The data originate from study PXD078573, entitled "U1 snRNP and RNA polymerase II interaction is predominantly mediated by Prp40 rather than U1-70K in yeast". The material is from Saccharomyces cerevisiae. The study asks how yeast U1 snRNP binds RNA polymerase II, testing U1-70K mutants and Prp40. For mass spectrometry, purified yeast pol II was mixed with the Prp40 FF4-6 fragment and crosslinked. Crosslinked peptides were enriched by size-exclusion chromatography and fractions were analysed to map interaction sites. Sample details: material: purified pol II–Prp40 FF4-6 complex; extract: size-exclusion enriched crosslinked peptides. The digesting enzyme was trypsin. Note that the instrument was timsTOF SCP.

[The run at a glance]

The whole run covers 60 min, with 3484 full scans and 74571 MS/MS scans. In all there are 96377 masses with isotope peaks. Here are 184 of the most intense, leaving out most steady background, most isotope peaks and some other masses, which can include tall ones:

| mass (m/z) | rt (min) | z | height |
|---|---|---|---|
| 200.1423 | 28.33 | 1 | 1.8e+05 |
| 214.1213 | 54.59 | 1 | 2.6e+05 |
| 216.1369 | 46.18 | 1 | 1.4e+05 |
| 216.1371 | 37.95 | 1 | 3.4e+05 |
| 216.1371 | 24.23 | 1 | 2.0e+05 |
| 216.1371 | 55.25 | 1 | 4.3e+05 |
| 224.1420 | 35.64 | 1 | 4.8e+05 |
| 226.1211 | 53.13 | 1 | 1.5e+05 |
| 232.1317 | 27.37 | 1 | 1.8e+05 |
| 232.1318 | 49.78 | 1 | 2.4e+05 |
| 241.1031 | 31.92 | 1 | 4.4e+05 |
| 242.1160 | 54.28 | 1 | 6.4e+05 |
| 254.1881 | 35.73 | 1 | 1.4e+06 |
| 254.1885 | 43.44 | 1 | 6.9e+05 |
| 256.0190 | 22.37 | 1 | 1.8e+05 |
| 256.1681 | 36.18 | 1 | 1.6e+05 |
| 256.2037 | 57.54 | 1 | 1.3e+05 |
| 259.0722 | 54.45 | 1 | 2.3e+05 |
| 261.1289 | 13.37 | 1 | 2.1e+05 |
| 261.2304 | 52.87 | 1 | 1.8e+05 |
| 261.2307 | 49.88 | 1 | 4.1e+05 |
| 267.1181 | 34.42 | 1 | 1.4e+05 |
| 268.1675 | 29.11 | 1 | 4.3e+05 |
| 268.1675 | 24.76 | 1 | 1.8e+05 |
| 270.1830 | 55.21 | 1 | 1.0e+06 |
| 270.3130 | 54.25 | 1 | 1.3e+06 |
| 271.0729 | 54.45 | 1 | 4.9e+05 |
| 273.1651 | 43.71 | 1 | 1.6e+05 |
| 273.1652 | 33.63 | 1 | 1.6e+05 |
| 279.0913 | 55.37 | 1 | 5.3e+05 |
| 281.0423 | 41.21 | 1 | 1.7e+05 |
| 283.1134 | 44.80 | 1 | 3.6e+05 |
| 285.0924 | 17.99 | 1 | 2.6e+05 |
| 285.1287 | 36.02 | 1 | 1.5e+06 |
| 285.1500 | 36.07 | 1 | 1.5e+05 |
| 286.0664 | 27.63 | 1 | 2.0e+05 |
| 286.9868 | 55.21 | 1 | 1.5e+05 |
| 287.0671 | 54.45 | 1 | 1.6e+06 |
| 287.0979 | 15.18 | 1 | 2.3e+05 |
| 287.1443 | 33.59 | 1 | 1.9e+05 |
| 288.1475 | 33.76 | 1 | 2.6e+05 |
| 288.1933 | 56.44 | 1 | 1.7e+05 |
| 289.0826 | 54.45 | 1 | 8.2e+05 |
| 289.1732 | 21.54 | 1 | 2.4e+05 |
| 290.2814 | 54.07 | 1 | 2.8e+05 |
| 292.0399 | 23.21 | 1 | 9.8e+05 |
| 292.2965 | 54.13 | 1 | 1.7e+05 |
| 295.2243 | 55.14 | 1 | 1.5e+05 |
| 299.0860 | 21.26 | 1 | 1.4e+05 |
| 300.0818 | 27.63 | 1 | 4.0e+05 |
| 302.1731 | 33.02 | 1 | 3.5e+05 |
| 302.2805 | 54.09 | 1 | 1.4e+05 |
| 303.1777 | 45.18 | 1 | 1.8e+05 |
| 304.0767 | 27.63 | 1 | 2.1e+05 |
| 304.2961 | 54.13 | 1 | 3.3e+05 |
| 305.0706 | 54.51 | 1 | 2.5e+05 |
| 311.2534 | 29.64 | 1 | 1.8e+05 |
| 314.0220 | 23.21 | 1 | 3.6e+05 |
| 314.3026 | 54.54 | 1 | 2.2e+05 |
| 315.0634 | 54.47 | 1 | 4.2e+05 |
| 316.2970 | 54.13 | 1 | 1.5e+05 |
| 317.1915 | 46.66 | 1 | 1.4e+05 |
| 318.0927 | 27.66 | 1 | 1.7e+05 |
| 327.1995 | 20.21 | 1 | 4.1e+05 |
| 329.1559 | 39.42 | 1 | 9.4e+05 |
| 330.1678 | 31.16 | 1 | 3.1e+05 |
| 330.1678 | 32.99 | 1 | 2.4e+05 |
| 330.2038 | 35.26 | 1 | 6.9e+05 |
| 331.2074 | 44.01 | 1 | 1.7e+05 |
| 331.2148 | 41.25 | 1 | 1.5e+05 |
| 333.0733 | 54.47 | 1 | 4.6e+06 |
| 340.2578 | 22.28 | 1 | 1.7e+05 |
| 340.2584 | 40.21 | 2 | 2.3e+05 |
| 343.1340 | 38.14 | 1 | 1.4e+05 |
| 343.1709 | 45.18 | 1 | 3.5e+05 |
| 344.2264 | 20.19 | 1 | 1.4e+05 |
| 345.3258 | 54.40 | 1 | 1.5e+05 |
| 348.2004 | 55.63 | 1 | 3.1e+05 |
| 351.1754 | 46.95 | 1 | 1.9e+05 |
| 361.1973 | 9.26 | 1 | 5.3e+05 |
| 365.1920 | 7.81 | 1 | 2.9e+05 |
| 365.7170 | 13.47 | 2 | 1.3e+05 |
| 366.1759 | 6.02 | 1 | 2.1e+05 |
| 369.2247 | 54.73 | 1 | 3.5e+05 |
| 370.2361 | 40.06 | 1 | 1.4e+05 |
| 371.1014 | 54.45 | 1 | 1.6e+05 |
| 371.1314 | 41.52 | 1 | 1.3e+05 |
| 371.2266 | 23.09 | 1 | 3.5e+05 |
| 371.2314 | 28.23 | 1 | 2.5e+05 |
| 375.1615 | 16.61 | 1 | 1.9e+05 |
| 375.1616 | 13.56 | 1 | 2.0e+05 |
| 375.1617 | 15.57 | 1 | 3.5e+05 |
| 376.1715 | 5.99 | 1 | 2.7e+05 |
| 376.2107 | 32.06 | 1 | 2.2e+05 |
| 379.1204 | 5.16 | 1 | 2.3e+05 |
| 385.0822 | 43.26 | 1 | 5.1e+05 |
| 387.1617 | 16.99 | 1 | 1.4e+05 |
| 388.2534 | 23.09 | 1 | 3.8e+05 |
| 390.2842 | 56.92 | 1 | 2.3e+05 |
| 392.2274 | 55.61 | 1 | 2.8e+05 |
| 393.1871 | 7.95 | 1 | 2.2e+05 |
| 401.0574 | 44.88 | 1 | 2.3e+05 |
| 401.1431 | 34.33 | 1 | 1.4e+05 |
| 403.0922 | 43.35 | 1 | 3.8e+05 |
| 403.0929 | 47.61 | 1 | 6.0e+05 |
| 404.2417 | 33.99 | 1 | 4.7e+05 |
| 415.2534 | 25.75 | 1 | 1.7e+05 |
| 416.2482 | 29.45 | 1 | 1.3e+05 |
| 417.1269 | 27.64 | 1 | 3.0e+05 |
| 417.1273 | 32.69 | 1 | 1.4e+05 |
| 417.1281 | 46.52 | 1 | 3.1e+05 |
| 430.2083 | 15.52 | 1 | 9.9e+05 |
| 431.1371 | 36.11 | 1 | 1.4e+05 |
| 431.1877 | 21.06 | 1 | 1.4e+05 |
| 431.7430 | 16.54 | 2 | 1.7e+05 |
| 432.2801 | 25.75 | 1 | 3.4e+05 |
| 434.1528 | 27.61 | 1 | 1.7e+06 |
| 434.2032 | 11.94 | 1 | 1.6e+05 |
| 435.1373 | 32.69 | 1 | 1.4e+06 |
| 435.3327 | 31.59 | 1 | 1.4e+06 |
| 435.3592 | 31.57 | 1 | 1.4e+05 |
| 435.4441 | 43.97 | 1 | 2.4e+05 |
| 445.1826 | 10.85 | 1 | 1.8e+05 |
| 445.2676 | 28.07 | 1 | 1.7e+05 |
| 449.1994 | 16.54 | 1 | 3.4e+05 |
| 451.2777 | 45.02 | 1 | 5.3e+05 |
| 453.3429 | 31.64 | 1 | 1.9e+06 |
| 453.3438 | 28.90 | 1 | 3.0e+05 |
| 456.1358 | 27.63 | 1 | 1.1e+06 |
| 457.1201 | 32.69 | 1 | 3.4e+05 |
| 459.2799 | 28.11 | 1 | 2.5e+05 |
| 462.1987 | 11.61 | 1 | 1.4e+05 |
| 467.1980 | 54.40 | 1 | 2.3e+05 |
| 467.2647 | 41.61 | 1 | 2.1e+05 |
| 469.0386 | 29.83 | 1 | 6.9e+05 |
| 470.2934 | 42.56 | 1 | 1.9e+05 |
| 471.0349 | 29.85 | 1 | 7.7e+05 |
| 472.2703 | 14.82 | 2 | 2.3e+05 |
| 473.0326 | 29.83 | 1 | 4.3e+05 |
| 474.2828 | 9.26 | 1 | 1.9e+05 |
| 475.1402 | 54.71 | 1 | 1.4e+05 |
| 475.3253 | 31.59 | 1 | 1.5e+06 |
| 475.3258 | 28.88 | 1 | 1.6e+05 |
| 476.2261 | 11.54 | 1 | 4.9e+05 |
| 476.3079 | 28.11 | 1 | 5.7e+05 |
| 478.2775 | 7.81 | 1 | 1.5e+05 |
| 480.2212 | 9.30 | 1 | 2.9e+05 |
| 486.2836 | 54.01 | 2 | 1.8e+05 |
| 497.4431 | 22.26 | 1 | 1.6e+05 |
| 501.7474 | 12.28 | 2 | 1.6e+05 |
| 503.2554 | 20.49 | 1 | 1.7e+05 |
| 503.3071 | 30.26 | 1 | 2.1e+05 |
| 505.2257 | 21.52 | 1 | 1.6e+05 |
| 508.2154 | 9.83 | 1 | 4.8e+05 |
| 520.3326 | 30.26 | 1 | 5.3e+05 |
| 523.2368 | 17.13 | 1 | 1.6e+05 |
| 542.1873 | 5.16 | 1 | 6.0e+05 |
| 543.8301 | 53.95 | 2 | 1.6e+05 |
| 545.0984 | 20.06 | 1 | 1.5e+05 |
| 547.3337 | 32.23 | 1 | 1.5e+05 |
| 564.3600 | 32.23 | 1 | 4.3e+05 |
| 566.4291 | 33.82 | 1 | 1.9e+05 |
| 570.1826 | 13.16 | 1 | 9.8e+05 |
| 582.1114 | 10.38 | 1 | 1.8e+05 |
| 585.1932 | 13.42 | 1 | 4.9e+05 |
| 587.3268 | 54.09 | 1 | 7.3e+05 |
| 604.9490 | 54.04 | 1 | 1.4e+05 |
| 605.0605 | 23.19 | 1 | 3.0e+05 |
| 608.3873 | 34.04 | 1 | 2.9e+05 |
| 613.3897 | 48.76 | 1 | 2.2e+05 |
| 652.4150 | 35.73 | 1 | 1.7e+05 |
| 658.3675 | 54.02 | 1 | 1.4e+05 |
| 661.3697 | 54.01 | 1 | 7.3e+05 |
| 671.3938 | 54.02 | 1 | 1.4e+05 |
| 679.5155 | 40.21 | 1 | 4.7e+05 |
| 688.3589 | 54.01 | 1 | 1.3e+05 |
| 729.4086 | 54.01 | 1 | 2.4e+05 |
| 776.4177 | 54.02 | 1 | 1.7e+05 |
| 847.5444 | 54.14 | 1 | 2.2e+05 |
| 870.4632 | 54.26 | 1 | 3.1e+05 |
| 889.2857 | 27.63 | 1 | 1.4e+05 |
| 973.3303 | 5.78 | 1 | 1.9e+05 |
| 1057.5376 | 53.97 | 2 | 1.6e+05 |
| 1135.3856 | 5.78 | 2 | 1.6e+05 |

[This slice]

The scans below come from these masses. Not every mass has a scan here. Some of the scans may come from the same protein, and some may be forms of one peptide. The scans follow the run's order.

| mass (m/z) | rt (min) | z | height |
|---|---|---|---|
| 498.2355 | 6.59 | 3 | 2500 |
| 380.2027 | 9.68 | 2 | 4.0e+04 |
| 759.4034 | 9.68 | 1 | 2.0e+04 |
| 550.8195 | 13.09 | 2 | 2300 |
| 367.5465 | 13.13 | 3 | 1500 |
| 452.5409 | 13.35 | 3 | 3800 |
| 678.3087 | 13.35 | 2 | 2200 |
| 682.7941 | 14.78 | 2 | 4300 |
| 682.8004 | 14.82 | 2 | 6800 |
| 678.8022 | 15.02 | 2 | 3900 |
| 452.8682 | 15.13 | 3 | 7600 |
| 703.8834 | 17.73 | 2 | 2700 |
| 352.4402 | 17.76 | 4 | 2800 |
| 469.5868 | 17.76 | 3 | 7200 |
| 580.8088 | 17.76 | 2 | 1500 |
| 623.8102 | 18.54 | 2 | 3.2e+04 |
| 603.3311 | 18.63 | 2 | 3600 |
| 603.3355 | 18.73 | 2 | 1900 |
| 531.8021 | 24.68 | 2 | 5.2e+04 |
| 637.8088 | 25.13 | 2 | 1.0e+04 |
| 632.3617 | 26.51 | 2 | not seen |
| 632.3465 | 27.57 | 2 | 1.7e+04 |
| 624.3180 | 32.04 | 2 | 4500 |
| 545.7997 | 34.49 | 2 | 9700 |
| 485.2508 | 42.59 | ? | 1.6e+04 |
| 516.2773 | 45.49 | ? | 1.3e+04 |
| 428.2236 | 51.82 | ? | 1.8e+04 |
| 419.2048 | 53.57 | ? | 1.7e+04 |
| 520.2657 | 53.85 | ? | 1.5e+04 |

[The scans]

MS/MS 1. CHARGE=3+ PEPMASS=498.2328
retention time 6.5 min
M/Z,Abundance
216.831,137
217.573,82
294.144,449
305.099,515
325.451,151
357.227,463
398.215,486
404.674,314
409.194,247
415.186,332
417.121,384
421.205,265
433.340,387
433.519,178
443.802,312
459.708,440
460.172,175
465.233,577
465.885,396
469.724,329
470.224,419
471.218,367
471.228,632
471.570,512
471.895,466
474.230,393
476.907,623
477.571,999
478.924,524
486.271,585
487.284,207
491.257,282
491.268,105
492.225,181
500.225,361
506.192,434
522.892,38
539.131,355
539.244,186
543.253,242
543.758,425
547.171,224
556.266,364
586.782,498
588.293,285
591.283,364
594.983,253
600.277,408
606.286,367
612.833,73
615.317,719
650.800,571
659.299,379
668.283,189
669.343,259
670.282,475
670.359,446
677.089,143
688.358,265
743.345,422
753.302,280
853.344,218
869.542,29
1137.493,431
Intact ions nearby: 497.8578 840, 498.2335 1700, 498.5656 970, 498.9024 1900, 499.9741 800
Rank 1: RTVEEAHDFNM[Oxidation]K - 98%
Protein: DNA-directed RNA polymerase II subunit RPB2 (RPB2, P08518)
Fragment annotation: 294.144 = y2; 357.227 = b3; 469.724 = b8^2; 486.271 = b4; 492.225 = p-H2O^3; 543.253 = b9^2; 600.277 = b10^2; 615.317 = b5; 670.282 = y5

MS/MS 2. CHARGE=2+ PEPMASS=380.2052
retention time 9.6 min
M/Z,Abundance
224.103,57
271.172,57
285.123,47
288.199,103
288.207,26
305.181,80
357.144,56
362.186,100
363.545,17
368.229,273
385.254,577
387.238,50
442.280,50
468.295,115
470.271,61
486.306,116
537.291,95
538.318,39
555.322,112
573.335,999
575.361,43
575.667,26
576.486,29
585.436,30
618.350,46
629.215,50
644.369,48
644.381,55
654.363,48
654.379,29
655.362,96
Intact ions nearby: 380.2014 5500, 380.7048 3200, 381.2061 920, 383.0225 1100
Rank 1: DASTPLR - 99%
Protein: DNA-directed RNA polymerase II subunit RPB2 (RPB2, P08518)
Fragment annotation: 271.172 = y2-NH3; 288.199 = y2; 357.144 = b4-H2O; 368.229 = y3-NH3; 385.254 = y3; 468.295 = y4-H2O; 486.306 = y4; 555.322 = y5-H2O; 573.335 = y5; 644.369 = y6

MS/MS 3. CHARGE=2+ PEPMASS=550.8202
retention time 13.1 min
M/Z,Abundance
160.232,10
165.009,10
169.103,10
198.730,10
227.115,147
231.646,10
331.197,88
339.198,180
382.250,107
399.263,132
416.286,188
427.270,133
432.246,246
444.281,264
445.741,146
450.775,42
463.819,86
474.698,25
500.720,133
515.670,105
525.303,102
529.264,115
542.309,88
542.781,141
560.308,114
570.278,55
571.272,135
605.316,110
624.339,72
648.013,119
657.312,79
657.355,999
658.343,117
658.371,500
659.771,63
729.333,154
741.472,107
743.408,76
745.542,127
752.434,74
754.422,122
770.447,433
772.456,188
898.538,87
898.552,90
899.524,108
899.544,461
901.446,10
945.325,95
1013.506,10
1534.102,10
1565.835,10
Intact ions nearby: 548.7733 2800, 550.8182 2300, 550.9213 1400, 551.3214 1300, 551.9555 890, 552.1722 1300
Rank 1: TTKIPQIGDK - 99%
Protein: DNA-directed RNA polymerase II subunit RPB2 (RPB2, P08518)
Fragment annotation: 331.197 = b3; 416.286 = a4; 432.246 = y4; 444.281 = b4; 542.309 = p-NH3^2; 560.308 = y5; 657.355 = y6; 752.434 = y7-H2O; 770.447 = y7; 898.538 = y8

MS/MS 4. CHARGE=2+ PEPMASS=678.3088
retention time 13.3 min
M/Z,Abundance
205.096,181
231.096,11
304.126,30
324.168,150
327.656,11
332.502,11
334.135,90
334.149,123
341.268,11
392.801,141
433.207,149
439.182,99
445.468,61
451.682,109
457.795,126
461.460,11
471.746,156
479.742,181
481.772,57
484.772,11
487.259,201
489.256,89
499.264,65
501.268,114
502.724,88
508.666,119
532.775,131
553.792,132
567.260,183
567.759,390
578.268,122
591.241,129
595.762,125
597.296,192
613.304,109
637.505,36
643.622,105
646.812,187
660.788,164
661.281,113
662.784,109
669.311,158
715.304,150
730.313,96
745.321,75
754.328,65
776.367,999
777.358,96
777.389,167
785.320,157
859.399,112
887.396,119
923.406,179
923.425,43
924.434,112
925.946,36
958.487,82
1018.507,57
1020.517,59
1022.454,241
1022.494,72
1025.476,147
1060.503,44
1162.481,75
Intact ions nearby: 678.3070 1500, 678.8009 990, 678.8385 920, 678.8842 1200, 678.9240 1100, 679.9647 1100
Rank 1: GFEVM[Oxidation]YNGHTGK - 99%
Protein: DNA-directed RNA polymerase II subunit RPB2 (RPB2, P08518)
Fragment annotation: 205.096 = b2; 334.135 = b3; 433.207 = b4; 499.264 = y5; 567.260 = y10-H2O^2; 613.304 = y6; 669.311 = p-H2O^2; 776.367 = y7; 859.399 = y8-CH4SO; 923.406 = y8; 1022.454 = y9

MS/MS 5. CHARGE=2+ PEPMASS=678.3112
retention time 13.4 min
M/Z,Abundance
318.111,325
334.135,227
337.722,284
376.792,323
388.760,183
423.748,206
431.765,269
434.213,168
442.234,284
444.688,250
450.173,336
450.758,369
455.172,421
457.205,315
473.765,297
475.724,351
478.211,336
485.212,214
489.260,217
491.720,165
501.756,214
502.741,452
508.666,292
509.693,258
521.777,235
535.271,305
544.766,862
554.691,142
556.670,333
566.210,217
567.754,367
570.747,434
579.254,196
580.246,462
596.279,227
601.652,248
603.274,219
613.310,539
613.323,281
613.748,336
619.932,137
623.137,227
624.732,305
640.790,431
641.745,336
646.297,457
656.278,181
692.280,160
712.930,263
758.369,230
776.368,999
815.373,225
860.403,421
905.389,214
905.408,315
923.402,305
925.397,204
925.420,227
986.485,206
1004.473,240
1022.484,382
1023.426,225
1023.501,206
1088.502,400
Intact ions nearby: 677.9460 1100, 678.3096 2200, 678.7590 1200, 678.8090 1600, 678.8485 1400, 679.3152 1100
Same precursor as scan 4 and at about the same time. Recurring here: scan 4's b3, y6, y7 and y8.
Rank 1: GFEVM[Oxidation]YNGHTGK - 90%
Protein: DNA-directed RNA polymerase II subunit RPB2 (RPB2, P08518)
Fragment annotation: 334.135 = b3; 442.234 = y4; 502.741 = y9-H2O^2; 567.754 = y10-NH3^2; 580.246 = b5; 596.279 = y6-NH3; 613.310 = y6; 640.790 = y11-H2O^2; 758.369 = y7-H2O; 776.368 = y7; 905.389 = y8-H2O; 923.402 = y8; 1004.473 = y9-H2O; 1022.484 = y9

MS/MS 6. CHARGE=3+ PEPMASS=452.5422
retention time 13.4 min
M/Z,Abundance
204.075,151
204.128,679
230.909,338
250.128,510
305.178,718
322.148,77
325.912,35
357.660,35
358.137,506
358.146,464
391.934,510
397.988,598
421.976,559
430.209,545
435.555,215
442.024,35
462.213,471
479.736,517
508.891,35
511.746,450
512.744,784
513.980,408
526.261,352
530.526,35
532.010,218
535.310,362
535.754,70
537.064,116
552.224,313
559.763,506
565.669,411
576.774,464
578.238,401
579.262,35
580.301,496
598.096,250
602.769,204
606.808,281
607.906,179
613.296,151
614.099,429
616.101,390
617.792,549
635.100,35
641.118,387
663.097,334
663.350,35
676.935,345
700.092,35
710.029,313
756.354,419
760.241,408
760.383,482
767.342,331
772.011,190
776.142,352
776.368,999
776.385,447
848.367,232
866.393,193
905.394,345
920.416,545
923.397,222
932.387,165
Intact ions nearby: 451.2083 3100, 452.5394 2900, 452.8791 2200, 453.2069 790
Same neutral mass as scan 4, at another charge and at about the same time. Recurring here: scan 4's y6, y7 and y8.
Rank 1: GFEVM[Oxidation]YNGHTGK - 90%
Protein: DNA-directed RNA polymerase II subunit RPB2 (RPB2, P08518)
Fragment annotation: 305.178 = y3; 462.213 = y8^2; 479.736 = y9-CH4SO^2; 511.746 = y9^2; 613.296 = y6; 776.368 = y7; 905.394 = y8-H2O; 923.397 = y8

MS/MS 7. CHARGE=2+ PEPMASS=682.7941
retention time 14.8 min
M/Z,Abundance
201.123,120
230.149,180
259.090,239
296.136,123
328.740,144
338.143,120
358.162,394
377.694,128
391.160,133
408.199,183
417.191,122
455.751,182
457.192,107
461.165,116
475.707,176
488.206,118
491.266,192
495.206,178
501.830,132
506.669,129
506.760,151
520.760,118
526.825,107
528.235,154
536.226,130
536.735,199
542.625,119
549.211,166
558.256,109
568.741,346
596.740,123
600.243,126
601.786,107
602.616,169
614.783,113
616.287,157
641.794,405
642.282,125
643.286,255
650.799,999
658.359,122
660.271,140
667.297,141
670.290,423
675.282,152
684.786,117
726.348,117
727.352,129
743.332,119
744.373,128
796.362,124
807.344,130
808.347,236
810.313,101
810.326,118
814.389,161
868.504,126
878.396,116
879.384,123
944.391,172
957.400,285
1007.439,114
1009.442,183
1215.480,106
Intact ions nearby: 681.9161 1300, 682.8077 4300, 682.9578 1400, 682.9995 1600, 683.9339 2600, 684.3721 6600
Compared with scan 1, this peptide measures about 128.10 Da lighter. Recurring here: that scan's y5. Moved by the same mass, divided by the ion's charge: that scan's b4 to 358.162 (b3 here), b10^2 to 536.226 (b9^2 here).
Rank 1: [Formyl]-TVEEAHDFNM[Oxidation]K - 90%
Protein: DNA-directed RNA polymerase II subunit RPB2 (RPB2, P08518)
Fragment annotation: 201.123 = a2; 230.149 = y2-CH4SO; 358.162 = b3; 391.160 = y3-NH3; 408.199 = y3; 491.266 = y4-CH4SO; 495.206 = y8-H2O^2; 536.226 = b9^2; 568.741 = y9^2; 650.799 = p-CH4SO^2; 670.290 = y5; 807.344 = y6; 810.326 = b7; 814.389 = y7-CH4SO; 878.396 = y7; 957.400 = b8; 1007.439 = y8

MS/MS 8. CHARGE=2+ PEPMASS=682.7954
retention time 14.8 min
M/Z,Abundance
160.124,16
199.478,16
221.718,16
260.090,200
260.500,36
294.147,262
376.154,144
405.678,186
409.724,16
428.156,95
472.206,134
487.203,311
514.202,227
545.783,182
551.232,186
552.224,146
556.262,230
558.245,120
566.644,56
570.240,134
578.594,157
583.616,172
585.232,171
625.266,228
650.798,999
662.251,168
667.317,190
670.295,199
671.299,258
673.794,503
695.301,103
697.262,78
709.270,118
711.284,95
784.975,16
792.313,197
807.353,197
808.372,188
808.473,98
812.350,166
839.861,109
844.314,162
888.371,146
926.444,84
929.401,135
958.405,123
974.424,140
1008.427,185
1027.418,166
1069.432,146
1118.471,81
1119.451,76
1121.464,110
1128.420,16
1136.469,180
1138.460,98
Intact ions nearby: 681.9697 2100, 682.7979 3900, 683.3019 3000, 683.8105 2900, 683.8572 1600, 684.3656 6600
Rank 1: [Formyl]-TVEEAHDFNM[Oxidation]K - 90%
Protein: DNA-directed RNA polymerase II subunit RPB2 (RPB2, P08518)
Fragment annotation: 294.147 = y2; 487.203 = b4; 514.202 = int. HDFN; 558.245 = b5; 650.798 = p-CH4SO^2; 670.295 = y5; 673.794 = p-H2O^2; 695.301 = b6; 792.313 = b7-H2O; 807.353 = y6; 1118.471 = y9-H2O; 1119.451 = y9-NH3; 1136.469 = y9

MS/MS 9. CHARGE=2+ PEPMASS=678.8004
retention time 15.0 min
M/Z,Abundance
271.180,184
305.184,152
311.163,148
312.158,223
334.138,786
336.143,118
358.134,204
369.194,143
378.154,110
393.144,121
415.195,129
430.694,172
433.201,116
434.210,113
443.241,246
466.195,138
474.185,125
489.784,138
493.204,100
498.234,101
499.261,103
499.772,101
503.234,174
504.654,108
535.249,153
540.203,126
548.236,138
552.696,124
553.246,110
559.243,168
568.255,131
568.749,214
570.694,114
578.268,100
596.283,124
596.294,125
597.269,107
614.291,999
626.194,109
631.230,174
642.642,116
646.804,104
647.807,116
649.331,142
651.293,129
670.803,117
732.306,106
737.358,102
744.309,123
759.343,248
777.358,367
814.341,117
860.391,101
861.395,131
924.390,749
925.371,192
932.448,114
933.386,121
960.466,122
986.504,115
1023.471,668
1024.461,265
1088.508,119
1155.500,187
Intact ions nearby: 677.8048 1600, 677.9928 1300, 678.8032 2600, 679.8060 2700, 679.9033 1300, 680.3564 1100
Relative to scan 5, the neutral mass is about 0.98 Da heavier. Recurring here: scan 5's b3. Shifted by that mass: that scan's y6 to 614.291, y7 to 777.358, y8 to 924.390, y9 to 1023.471.
Rank 1: GFEVM[Oxidation]YN[Deamidated]GHTGK - 98%
Protein: DNA-directed RNA polymerase II subunit RPB2 (RPB2, P08518)
Fragment annotation: 305.184 = y3; 334.138 = b3; 415.195 = b4-H2O; 433.201 = b4; 499.261 = y5; 503.234 = y9-H2O^2; 596.283 = y6-H2O; 597.269 = y6-NH3; 614.291 = y6; 646.804 = p-CH4SO^2; 759.343 = y7-H2O; 777.358 = y7; 860.391 = y8-CH4SO; 924.390 = y8; 1023.471 = y9; 1088.508 = y10-CH4SO

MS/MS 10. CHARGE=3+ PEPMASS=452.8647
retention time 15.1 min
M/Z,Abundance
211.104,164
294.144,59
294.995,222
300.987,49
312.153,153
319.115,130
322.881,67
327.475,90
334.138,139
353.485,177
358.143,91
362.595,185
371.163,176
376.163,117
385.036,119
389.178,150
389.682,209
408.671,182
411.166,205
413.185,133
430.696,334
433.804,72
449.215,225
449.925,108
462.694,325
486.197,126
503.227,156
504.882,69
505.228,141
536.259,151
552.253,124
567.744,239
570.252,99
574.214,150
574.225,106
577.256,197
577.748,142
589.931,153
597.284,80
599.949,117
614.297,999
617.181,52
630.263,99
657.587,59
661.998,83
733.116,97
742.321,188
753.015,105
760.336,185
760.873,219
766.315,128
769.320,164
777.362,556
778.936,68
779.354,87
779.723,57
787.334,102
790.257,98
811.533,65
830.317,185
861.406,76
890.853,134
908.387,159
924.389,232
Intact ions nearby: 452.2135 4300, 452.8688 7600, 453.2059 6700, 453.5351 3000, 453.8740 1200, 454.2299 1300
Same neutral mass and time as scan 9, whose b3, y6, y7 and y8 are here too. So it is probably the same peptide, although on its own this scan gives no match.
Rank 1: not identified

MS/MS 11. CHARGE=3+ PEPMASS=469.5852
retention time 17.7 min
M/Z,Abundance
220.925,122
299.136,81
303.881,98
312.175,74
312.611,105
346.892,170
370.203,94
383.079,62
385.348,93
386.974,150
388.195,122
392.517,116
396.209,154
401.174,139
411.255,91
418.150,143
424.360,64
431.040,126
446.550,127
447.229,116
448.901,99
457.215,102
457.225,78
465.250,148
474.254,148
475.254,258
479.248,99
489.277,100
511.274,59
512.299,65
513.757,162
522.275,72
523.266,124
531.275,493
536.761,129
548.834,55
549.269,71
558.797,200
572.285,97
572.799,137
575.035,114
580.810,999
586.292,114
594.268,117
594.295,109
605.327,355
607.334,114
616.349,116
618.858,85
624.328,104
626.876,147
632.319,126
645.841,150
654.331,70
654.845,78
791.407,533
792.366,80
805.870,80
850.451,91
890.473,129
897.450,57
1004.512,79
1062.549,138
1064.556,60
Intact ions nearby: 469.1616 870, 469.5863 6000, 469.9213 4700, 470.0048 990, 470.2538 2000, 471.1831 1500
Rank 1: VFVNGVWHGVHR - 99%
Protein: DNA-directed RNA polymerase II subunit RPB2 (RPB2, P08518)
Fragment annotation: 312.175 = y2; 396.209 = y6^2; 474.254 = y8^2; 531.275 = y9^2; 572.285 = y10-NH3^2; 580.810 = y10^2; 605.327 = y5; 616.349 = b6; 654.331 = y11^2; 791.407 = y6; 890.473 = y7

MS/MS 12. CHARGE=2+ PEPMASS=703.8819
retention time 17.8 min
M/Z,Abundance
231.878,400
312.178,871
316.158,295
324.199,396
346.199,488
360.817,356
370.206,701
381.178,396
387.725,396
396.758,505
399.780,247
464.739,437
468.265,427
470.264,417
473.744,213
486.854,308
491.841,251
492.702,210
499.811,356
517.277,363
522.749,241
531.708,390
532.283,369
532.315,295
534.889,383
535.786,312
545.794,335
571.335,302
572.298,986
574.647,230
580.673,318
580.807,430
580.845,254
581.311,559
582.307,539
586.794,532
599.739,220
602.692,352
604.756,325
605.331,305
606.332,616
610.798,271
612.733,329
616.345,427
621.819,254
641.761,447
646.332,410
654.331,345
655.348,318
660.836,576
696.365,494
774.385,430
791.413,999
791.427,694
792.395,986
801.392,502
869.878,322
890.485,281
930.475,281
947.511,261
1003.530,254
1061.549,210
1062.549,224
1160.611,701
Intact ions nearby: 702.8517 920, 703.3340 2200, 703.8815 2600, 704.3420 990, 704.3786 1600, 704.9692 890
Same neutral mass as scan 11, in a different charge state and at about the same time. Recurring here: that scan's b6, y2, y5, y6, y7, y10^2 and y11^2.
Rank 1: VFVNGVWHGVHR - 99%
Protein: DNA-directed RNA polymerase II subunit RPB2 (RPB2, P08518)
Fragment annotation: 312.178 = y2; 370.206 = int. VNGV; 468.265 = y4; 517.277 = b5; 572.298 = y10-NH3^2; 580.807 = y10^2; 581.311 = y10^2 M+1; 605.331 = y5; 616.345 = b6; 654.331 = y11^2; 774.385 = y6-NH3; 791.413 = y6; 890.485 = y7; 930.475 = y8-NH3; 947.511 = y8; 1061.549 = y9; 1062.549 = y9 M+1; 1160.611 = y10

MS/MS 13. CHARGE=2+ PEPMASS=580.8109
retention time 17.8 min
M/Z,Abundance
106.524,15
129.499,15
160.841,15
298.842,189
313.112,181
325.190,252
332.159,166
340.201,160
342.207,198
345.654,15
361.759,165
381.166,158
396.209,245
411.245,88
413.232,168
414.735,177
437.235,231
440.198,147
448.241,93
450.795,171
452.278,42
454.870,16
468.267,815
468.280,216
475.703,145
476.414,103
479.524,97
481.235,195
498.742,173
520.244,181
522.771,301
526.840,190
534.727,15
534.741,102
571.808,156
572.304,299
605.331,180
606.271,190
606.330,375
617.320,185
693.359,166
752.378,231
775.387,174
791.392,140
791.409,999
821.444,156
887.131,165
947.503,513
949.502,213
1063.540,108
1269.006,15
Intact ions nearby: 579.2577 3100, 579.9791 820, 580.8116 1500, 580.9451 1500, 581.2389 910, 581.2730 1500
Relative to scan 11, the neutral mass is about 246.13 Da lighter. The two peak together, so the shorter may have broken off the longer in the ion source. Shared peaks include scan 11's y5, y6 and y6^2.
Rank 1: VNGVWHGVHR - 98%
Protein: DNA-directed RNA polymerase II subunit RPB2 (RPB2, P08518)
Fragment annotation: 381.166 = int. WHG; 396.209 = y6^2; 411.245 = y3; 437.235 = y7-NH3^2; 468.267 = y4; 522.771 = y9-NH3^2; 571.808 = p-H2O^2; 572.304 = p-NH3^2; 605.331 = y5; 693.359 = b6; 791.409 = y6; 947.503 = y8

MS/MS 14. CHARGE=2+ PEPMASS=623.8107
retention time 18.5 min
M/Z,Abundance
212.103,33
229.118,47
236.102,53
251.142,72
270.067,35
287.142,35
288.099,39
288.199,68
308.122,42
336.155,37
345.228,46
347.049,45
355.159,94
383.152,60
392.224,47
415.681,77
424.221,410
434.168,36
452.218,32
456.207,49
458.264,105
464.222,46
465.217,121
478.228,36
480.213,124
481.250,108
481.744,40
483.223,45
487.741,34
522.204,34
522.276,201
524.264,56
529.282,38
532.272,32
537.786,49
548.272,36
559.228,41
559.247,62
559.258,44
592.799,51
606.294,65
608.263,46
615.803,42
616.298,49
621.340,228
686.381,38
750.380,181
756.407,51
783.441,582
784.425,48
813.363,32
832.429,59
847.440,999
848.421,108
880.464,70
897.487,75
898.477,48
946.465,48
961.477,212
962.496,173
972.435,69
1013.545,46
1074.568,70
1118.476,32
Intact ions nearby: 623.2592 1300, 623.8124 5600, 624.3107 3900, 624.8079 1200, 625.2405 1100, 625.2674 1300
Rank 1: GDINPEVSM[Oxidation]IR - 99%
Protein: DNA-directed RNA polymerase II subunit RPB2 (RPB2, P08518)
Fragment annotation: 212.103 = int. NP; 229.118 = int. DI; 288.199 = y2; 383.152 = b4-NH3; 392.224 = y7-CH4SO^2; 424.221 = y7^2; 480.213 = b5-NH3; 481.250 = y8^2; 522.276 = y4; 537.786 = y9^2; 608.263 = b6-H2O; 621.340 = y5; 686.381 = y6-CH4SO; 750.380 = y6; 783.441 = y7-CH4SO; 847.440 = y7; 897.487 = y8-CH4SO; 961.477 = y8; 1074.568 = y9

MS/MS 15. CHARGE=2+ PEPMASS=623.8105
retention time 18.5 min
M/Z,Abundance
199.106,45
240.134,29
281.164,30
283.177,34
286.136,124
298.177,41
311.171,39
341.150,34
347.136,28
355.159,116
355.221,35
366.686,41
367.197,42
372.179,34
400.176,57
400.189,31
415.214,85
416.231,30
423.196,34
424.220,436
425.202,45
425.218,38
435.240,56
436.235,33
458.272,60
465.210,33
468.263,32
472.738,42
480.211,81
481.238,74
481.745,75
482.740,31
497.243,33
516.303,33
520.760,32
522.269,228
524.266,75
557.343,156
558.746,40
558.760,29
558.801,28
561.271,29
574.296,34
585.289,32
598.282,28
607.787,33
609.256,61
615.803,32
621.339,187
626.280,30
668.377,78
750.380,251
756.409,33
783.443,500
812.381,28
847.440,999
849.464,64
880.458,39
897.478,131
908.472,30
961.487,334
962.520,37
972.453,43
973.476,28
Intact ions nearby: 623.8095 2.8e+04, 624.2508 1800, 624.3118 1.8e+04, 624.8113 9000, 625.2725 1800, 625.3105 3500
The same precursor as scan 14 and at about the same time. Recurring here: that scan's y4, y5, y6, y7, y7^2, y8 and y8^2.
Rank 1: GDINPEVSM[Oxidation]IR - 99%
Protein: DNA-directed RNA polymerase II subunit RPB2 (RPB2, P08518)
Fragment annotation: 286.136 = b3; 311.171 = y5^2; 366.686 = y6-H2O^2; 400.189 = b4; 415.214 = y7-H2O^2; 424.220 = y7^2; 435.240 = y3; 458.272 = y4-CH4SO; 472.738 = y8-NH3^2; 480.211 = b5-NH3; 481.238 = y8^2; 481.745 = y8^2 M+1; 497.243 = b5; 522.269 = y4; 557.343 = y5-CH4SO; 598.282 = a6; 609.256 = b6-NH3; 621.339 = y5; 626.280 = b6; 750.380 = y6; 812.381 = b8; 847.440 = y7; 897.478 = y8-CH4SO; 961.487 = y8

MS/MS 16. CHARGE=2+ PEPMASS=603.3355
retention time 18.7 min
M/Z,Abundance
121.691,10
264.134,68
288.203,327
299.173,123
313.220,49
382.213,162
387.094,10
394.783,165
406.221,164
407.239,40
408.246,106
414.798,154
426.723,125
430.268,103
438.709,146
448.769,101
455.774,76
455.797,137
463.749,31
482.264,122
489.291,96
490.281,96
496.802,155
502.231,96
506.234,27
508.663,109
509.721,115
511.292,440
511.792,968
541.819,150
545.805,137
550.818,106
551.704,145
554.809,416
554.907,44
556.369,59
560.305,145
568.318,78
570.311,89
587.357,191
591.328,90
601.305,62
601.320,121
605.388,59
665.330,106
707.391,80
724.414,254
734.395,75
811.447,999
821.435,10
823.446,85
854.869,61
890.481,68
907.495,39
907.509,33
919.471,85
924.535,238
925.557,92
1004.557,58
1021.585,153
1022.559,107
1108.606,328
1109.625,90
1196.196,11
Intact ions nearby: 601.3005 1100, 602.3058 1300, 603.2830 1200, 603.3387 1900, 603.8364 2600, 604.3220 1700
Rank 1: PSPISHVAEIR - 99%
Protein: DNA-directed RNA polymerase II subunit RPB2 (RPB2, P08518)
Fragment annotation: 264.134 = b3-H2O; 288.203 = y2; 406.221 = y7^2; 482.264 = b5; 511.292 = y9^2; 545.805 = y10-H2O^2; 554.809 = y10^2; 587.357 = y5; 601.305 = b6-H2O; 707.391 = y6-NH3; 724.414 = y6; 811.447 = y7; 907.495 = y8-NH3; 924.535 = y8; 1004.557 = y9-NH3; 1021.585 = y9; 1108.606 = y10

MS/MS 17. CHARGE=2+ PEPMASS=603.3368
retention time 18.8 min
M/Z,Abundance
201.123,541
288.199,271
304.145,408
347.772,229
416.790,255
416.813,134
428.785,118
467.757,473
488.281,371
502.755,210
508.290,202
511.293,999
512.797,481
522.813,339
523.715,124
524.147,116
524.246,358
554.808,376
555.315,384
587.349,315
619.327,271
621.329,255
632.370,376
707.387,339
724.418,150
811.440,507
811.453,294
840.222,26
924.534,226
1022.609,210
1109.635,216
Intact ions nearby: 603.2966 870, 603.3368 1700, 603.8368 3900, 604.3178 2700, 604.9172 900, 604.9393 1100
Same precursor as scan 16 and at about the same time. Recurring here: scan 16's y2, y5, y6, y7, y8, y9^2 and y10^2.
Rank 1: PSPISHVAEIR - 99%
Protein: DNA-directed RNA polymerase II subunit RPB2 (RPB2, P08518)
Fragment annotation: 288.199 = y2; 488.281 = y4; 511.293 = y9^2; 554.808 = y10^2; 555.315 = y10^2 M+1; 587.349 = y5; 619.327 = b6; 707.387 = y6-NH3; 724.418 = y6; 811.440 = y7; 924.534 = y8

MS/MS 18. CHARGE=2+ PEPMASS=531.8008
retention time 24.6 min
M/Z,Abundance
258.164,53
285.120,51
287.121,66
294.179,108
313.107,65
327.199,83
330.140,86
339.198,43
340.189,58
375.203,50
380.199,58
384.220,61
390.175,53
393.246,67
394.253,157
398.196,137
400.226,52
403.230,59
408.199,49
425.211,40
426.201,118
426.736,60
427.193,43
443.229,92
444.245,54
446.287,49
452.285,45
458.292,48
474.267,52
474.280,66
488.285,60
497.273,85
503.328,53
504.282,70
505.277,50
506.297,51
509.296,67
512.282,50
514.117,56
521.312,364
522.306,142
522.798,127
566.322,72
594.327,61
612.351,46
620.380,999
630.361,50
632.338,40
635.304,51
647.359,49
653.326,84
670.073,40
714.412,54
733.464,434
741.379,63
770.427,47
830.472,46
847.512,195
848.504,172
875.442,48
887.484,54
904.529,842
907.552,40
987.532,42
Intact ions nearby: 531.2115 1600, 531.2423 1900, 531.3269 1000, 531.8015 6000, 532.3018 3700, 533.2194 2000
Rank 1: SAGNIVQVFK - 99%
Protein: DNA-directed RNA polymerase II subunit RPB2 (RPB2, P08518)
Fragment annotation: 294.179 = y2; 330.140 = b4; 375.203 = int. QVF; 393.246 = y3; 425.211 = b5-H2O; 426.201 = b5-NH3; 443.229 = b5; 444.245 = y8-NH3^2; 488.285 = y9^2; 504.282 = y4-NH3; 521.312 = y4; 522.798 = p-H2O^2; 620.380 = y5; 653.326 = b7-NH3; 733.464 = y6; 830.472 = y7-NH3; 847.512 = y7; 887.484 = y8-NH3; 904.529 = y8

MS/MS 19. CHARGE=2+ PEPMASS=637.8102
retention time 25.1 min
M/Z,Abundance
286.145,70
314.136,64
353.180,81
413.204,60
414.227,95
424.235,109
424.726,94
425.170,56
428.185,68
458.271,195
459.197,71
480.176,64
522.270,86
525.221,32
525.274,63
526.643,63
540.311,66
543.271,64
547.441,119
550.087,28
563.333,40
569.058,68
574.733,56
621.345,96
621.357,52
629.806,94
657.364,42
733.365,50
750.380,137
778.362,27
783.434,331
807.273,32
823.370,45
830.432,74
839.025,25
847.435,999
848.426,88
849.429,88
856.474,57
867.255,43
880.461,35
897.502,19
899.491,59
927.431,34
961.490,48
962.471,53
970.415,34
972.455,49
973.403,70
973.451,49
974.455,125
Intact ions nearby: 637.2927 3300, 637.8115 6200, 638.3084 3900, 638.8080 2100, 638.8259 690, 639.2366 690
Against scan 14, this peptide measures about 28.00 Da heavier. Shared peaks include that scan's y4, y5, y6, y7 and y8.
Rank 1: [Formyl]-GDINPEVSM[Oxidation]IR - 80%
Protein: DNA-directed RNA polymerase II subunit RPB2 (RPB2, P08518), if the peptide is right
Fragment annotation: 286.145 = a3; 314.136 = b3; 413.204 = int. PEVS; 428.185 = b4; 458.271 = y4-CH4SO; 522.270 = y4; 525.221 = b5; 621.345 = y5; 733.365 = y6-NH3; 750.380 = y6; 783.434 = y7-CH4SO; 847.435 = y7; 961.490 = y8

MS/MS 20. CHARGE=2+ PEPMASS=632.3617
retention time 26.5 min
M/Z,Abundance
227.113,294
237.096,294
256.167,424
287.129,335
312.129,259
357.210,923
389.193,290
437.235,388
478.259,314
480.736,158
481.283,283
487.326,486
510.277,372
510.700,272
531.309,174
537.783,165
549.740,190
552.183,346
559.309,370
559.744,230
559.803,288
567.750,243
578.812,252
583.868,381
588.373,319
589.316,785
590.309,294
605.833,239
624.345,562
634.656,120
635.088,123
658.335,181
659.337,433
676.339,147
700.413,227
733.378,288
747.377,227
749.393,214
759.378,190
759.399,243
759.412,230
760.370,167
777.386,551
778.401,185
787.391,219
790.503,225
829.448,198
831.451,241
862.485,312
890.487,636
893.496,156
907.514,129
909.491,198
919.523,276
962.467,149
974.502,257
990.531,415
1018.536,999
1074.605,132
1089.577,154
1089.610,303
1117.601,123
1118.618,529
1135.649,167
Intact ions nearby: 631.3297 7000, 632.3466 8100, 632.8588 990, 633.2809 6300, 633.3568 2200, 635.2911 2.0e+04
Rank 1: [Formyl]-GSRFISTLQVK - 15%; GS[Formyl]RFISTLQVK - 15%
The doubt is over which residue is modified.
Protein: DNA-directed RNA polymerase II subunit RPB2 (RPB2, P08518), if the peptide is right
Fragment annotation (best match): 312.129 = b3-NH3; 357.210 = y3-NH3; 389.193 = b7^2; 437.235 = b8-NH3^2; 487.326 = y4; 559.309 = b10^2; 588.373 = y5; 589.316 = b5; 658.335 = b6-H2O; 676.339 = b6; 749.393 = a7; 759.378 = b7-H2O; 760.370 = b7-NH3; 777.386 = b7; 862.485 = a8; 890.487 = b8; 1018.536 = b9; 1089.610 = a10; 1117.601 = b10

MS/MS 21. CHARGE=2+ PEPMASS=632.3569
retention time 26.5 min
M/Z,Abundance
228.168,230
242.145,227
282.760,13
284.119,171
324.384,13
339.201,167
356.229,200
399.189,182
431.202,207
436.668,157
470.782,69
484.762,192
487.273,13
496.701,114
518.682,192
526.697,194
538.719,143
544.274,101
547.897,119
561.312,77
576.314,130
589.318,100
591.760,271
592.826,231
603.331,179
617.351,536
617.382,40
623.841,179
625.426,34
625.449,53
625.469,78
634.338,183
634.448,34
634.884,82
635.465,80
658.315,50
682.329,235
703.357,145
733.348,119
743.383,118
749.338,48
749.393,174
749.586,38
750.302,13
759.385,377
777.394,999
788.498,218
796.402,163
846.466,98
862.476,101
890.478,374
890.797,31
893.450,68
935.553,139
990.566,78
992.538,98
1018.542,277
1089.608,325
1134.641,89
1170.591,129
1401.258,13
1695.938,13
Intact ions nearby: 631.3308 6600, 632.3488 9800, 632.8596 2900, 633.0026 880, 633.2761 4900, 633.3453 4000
Rank 1: [Formyl]-GSRFISTLQVK - 65%; GS[Formyl]RFISTLQVK - 5%
The doubt is over which residue is modified.
Protein: DNA-directed RNA polymerase II subunit RPB2 (RPB2, P08518), if the peptide is right
Fragment annotation (best match): 356.229 = y3-H2O; 589.318 = b5; 623.841 = p-NH3^2; 759.385 = b7-H2O; 777.394 = b7; 788.498 = y7; 890.478 = b8; 935.553 = y8; 1018.542 = b9

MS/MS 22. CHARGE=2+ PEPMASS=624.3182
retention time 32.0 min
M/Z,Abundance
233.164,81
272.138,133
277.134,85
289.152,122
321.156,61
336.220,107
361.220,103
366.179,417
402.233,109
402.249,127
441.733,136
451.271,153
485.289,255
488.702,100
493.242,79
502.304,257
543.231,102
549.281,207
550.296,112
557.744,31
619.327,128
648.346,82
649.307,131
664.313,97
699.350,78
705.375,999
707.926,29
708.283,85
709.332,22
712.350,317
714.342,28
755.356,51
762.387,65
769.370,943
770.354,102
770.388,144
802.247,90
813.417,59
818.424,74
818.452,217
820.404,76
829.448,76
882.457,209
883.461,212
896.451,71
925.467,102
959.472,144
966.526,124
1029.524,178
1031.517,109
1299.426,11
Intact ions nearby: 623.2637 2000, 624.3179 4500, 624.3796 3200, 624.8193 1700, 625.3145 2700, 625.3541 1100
Rank 1: AFFLGYM[Oxidation]INR - 99%
Protein: DNA-directed RNA polymerase II subunit RPB2 (RPB2, P08518)
Fragment annotation: 272.138 = y2-NH3; 366.179 = b3; 402.249 = y3; 441.733 = y7^2; 485.289 = y4-CH4SO; 549.281 = y4; 648.346 = y5-CH4SO; 699.350 = b6; 705.375 = y6-CH4SO; 712.350 = y5; 769.370 = y6; 818.452 = y7-CH4SO; 882.457 = y7; 883.461 = y7 M+1; 959.472 = b8; 1029.524 = y8

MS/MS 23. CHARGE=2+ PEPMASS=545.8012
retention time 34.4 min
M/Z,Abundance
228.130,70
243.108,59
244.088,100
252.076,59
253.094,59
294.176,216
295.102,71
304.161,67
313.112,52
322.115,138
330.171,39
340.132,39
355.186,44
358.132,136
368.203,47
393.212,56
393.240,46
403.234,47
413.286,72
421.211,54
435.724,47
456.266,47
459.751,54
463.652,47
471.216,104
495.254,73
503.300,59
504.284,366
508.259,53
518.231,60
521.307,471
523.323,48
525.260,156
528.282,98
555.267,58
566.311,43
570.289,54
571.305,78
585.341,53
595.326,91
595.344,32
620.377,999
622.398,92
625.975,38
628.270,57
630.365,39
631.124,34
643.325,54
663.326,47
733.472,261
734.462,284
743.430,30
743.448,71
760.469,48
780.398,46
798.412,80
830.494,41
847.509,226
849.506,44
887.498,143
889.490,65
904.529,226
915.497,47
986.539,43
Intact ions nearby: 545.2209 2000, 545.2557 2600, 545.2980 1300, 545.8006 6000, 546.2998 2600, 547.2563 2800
Relative to scan 18, this peptide measures about 28.00 Da heavier. Shared peaks include that scan's y2, y4, y5, y6, y7 and y8. Moved by the same mass: that scan's b4 to 358.132.
Rank 1: [Formyl]-SAGNIVQVFK - 90%
Protein: DNA-directed RNA polymerase II subunit RPB2 (RPB2, P08518)
Fragment annotation: 243.108 = int. AGN; 244.088 = b3; 294.176 = y2; 340.132 = b4-H2O; 358.132 = b4; 471.216 = b5; 503.300 = y4-H2O; 504.284 = y4-NH3; 521.307 = y4; 570.289 = b6; 620.377 = y5; 733.472 = y6; 780.398 = b8-NH3; 847.509 = y7; 887.498 = y8-NH3; 904.529 = y8

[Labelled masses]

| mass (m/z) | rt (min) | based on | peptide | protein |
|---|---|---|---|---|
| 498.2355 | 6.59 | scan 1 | RTVEEAHDFNM[Oxidation]K | RPB2 |
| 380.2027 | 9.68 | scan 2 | DASTPLR | RPB2 |
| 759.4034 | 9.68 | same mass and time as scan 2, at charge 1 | DASTPLR | RPB2 |
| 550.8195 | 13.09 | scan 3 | TTKIPQIGDK | RPB2 |
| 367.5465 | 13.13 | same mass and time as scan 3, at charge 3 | TTKIPQIGDK | RPB2 |
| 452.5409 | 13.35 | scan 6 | GFEVM[Oxidation]YNGHTGK | RPB2 |
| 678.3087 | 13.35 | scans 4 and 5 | GFEVM[Oxidation]YNGHTGK | RPB2 |
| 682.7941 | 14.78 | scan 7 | [Formyl]-TVEEAHDFNM[Oxidation]K | RPB2 |
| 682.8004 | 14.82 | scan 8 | [Formyl]-TVEEAHDFNM[Oxidation]K | RPB2 |
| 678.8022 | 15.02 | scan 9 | GFEVM[Oxidation]YN[Deamidated]GHTGK | RPB2 |
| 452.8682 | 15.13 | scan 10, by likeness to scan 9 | GFEVM[Oxidation]YN[Deamidated]GHTGK | RPB2 |
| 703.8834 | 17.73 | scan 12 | VFVNGVWHGVHR | RPB2 |
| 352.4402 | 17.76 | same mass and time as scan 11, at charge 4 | VFVNGVWHGVHR | RPB2 |
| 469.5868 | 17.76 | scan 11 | VFVNGVWHGVHR | RPB2 |
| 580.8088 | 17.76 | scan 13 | VNGVWHGVHR | RPB2 |
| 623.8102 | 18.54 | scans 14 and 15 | GDINPEVSM[Oxidation]IR | RPB2 |
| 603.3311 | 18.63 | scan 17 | PSPISHVAEIR | RPB2 |
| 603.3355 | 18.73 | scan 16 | PSPISHVAEIR | RPB2 |
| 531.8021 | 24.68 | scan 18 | SAGNIVQVFK | RPB2 |
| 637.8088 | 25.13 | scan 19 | [Formyl]-GDINPEVSM[Oxidation]IR (uncertain) | RPB2, if the peptide is right |
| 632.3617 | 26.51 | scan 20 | [Formyl]-GSRFISTLQVK (only a guess) | RPB2, if the peptide is right |
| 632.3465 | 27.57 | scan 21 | [Formyl]-GSRFISTLQVK (uncertain) | RPB2, if the peptide is right |
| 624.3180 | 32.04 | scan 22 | AFFLGYM[Oxidation]INR | RPB2 |
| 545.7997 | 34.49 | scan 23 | [Formyl]-SAGNIVQVFK | RPB2 |
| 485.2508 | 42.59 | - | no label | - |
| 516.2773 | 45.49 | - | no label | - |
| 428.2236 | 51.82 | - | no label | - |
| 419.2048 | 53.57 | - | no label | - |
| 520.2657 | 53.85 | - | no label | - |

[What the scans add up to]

- Scans 1, 2, 3, 4, 5, 6, 7, 8, 9, 11, 12, 13, 14, 15, 16, 17, 18, 22 and 23: 11 peptides of DNA-directed RNA polymerase II subunit RPB2 (RPB2, P08518). These scans cover residues 218-227, 231-241, 375-384, 434-445, 580-591, 607-617, 936-942, 970-979 and 1068-1079 of its 1224 residues. Scans 19, 20 and 21 may belong here too.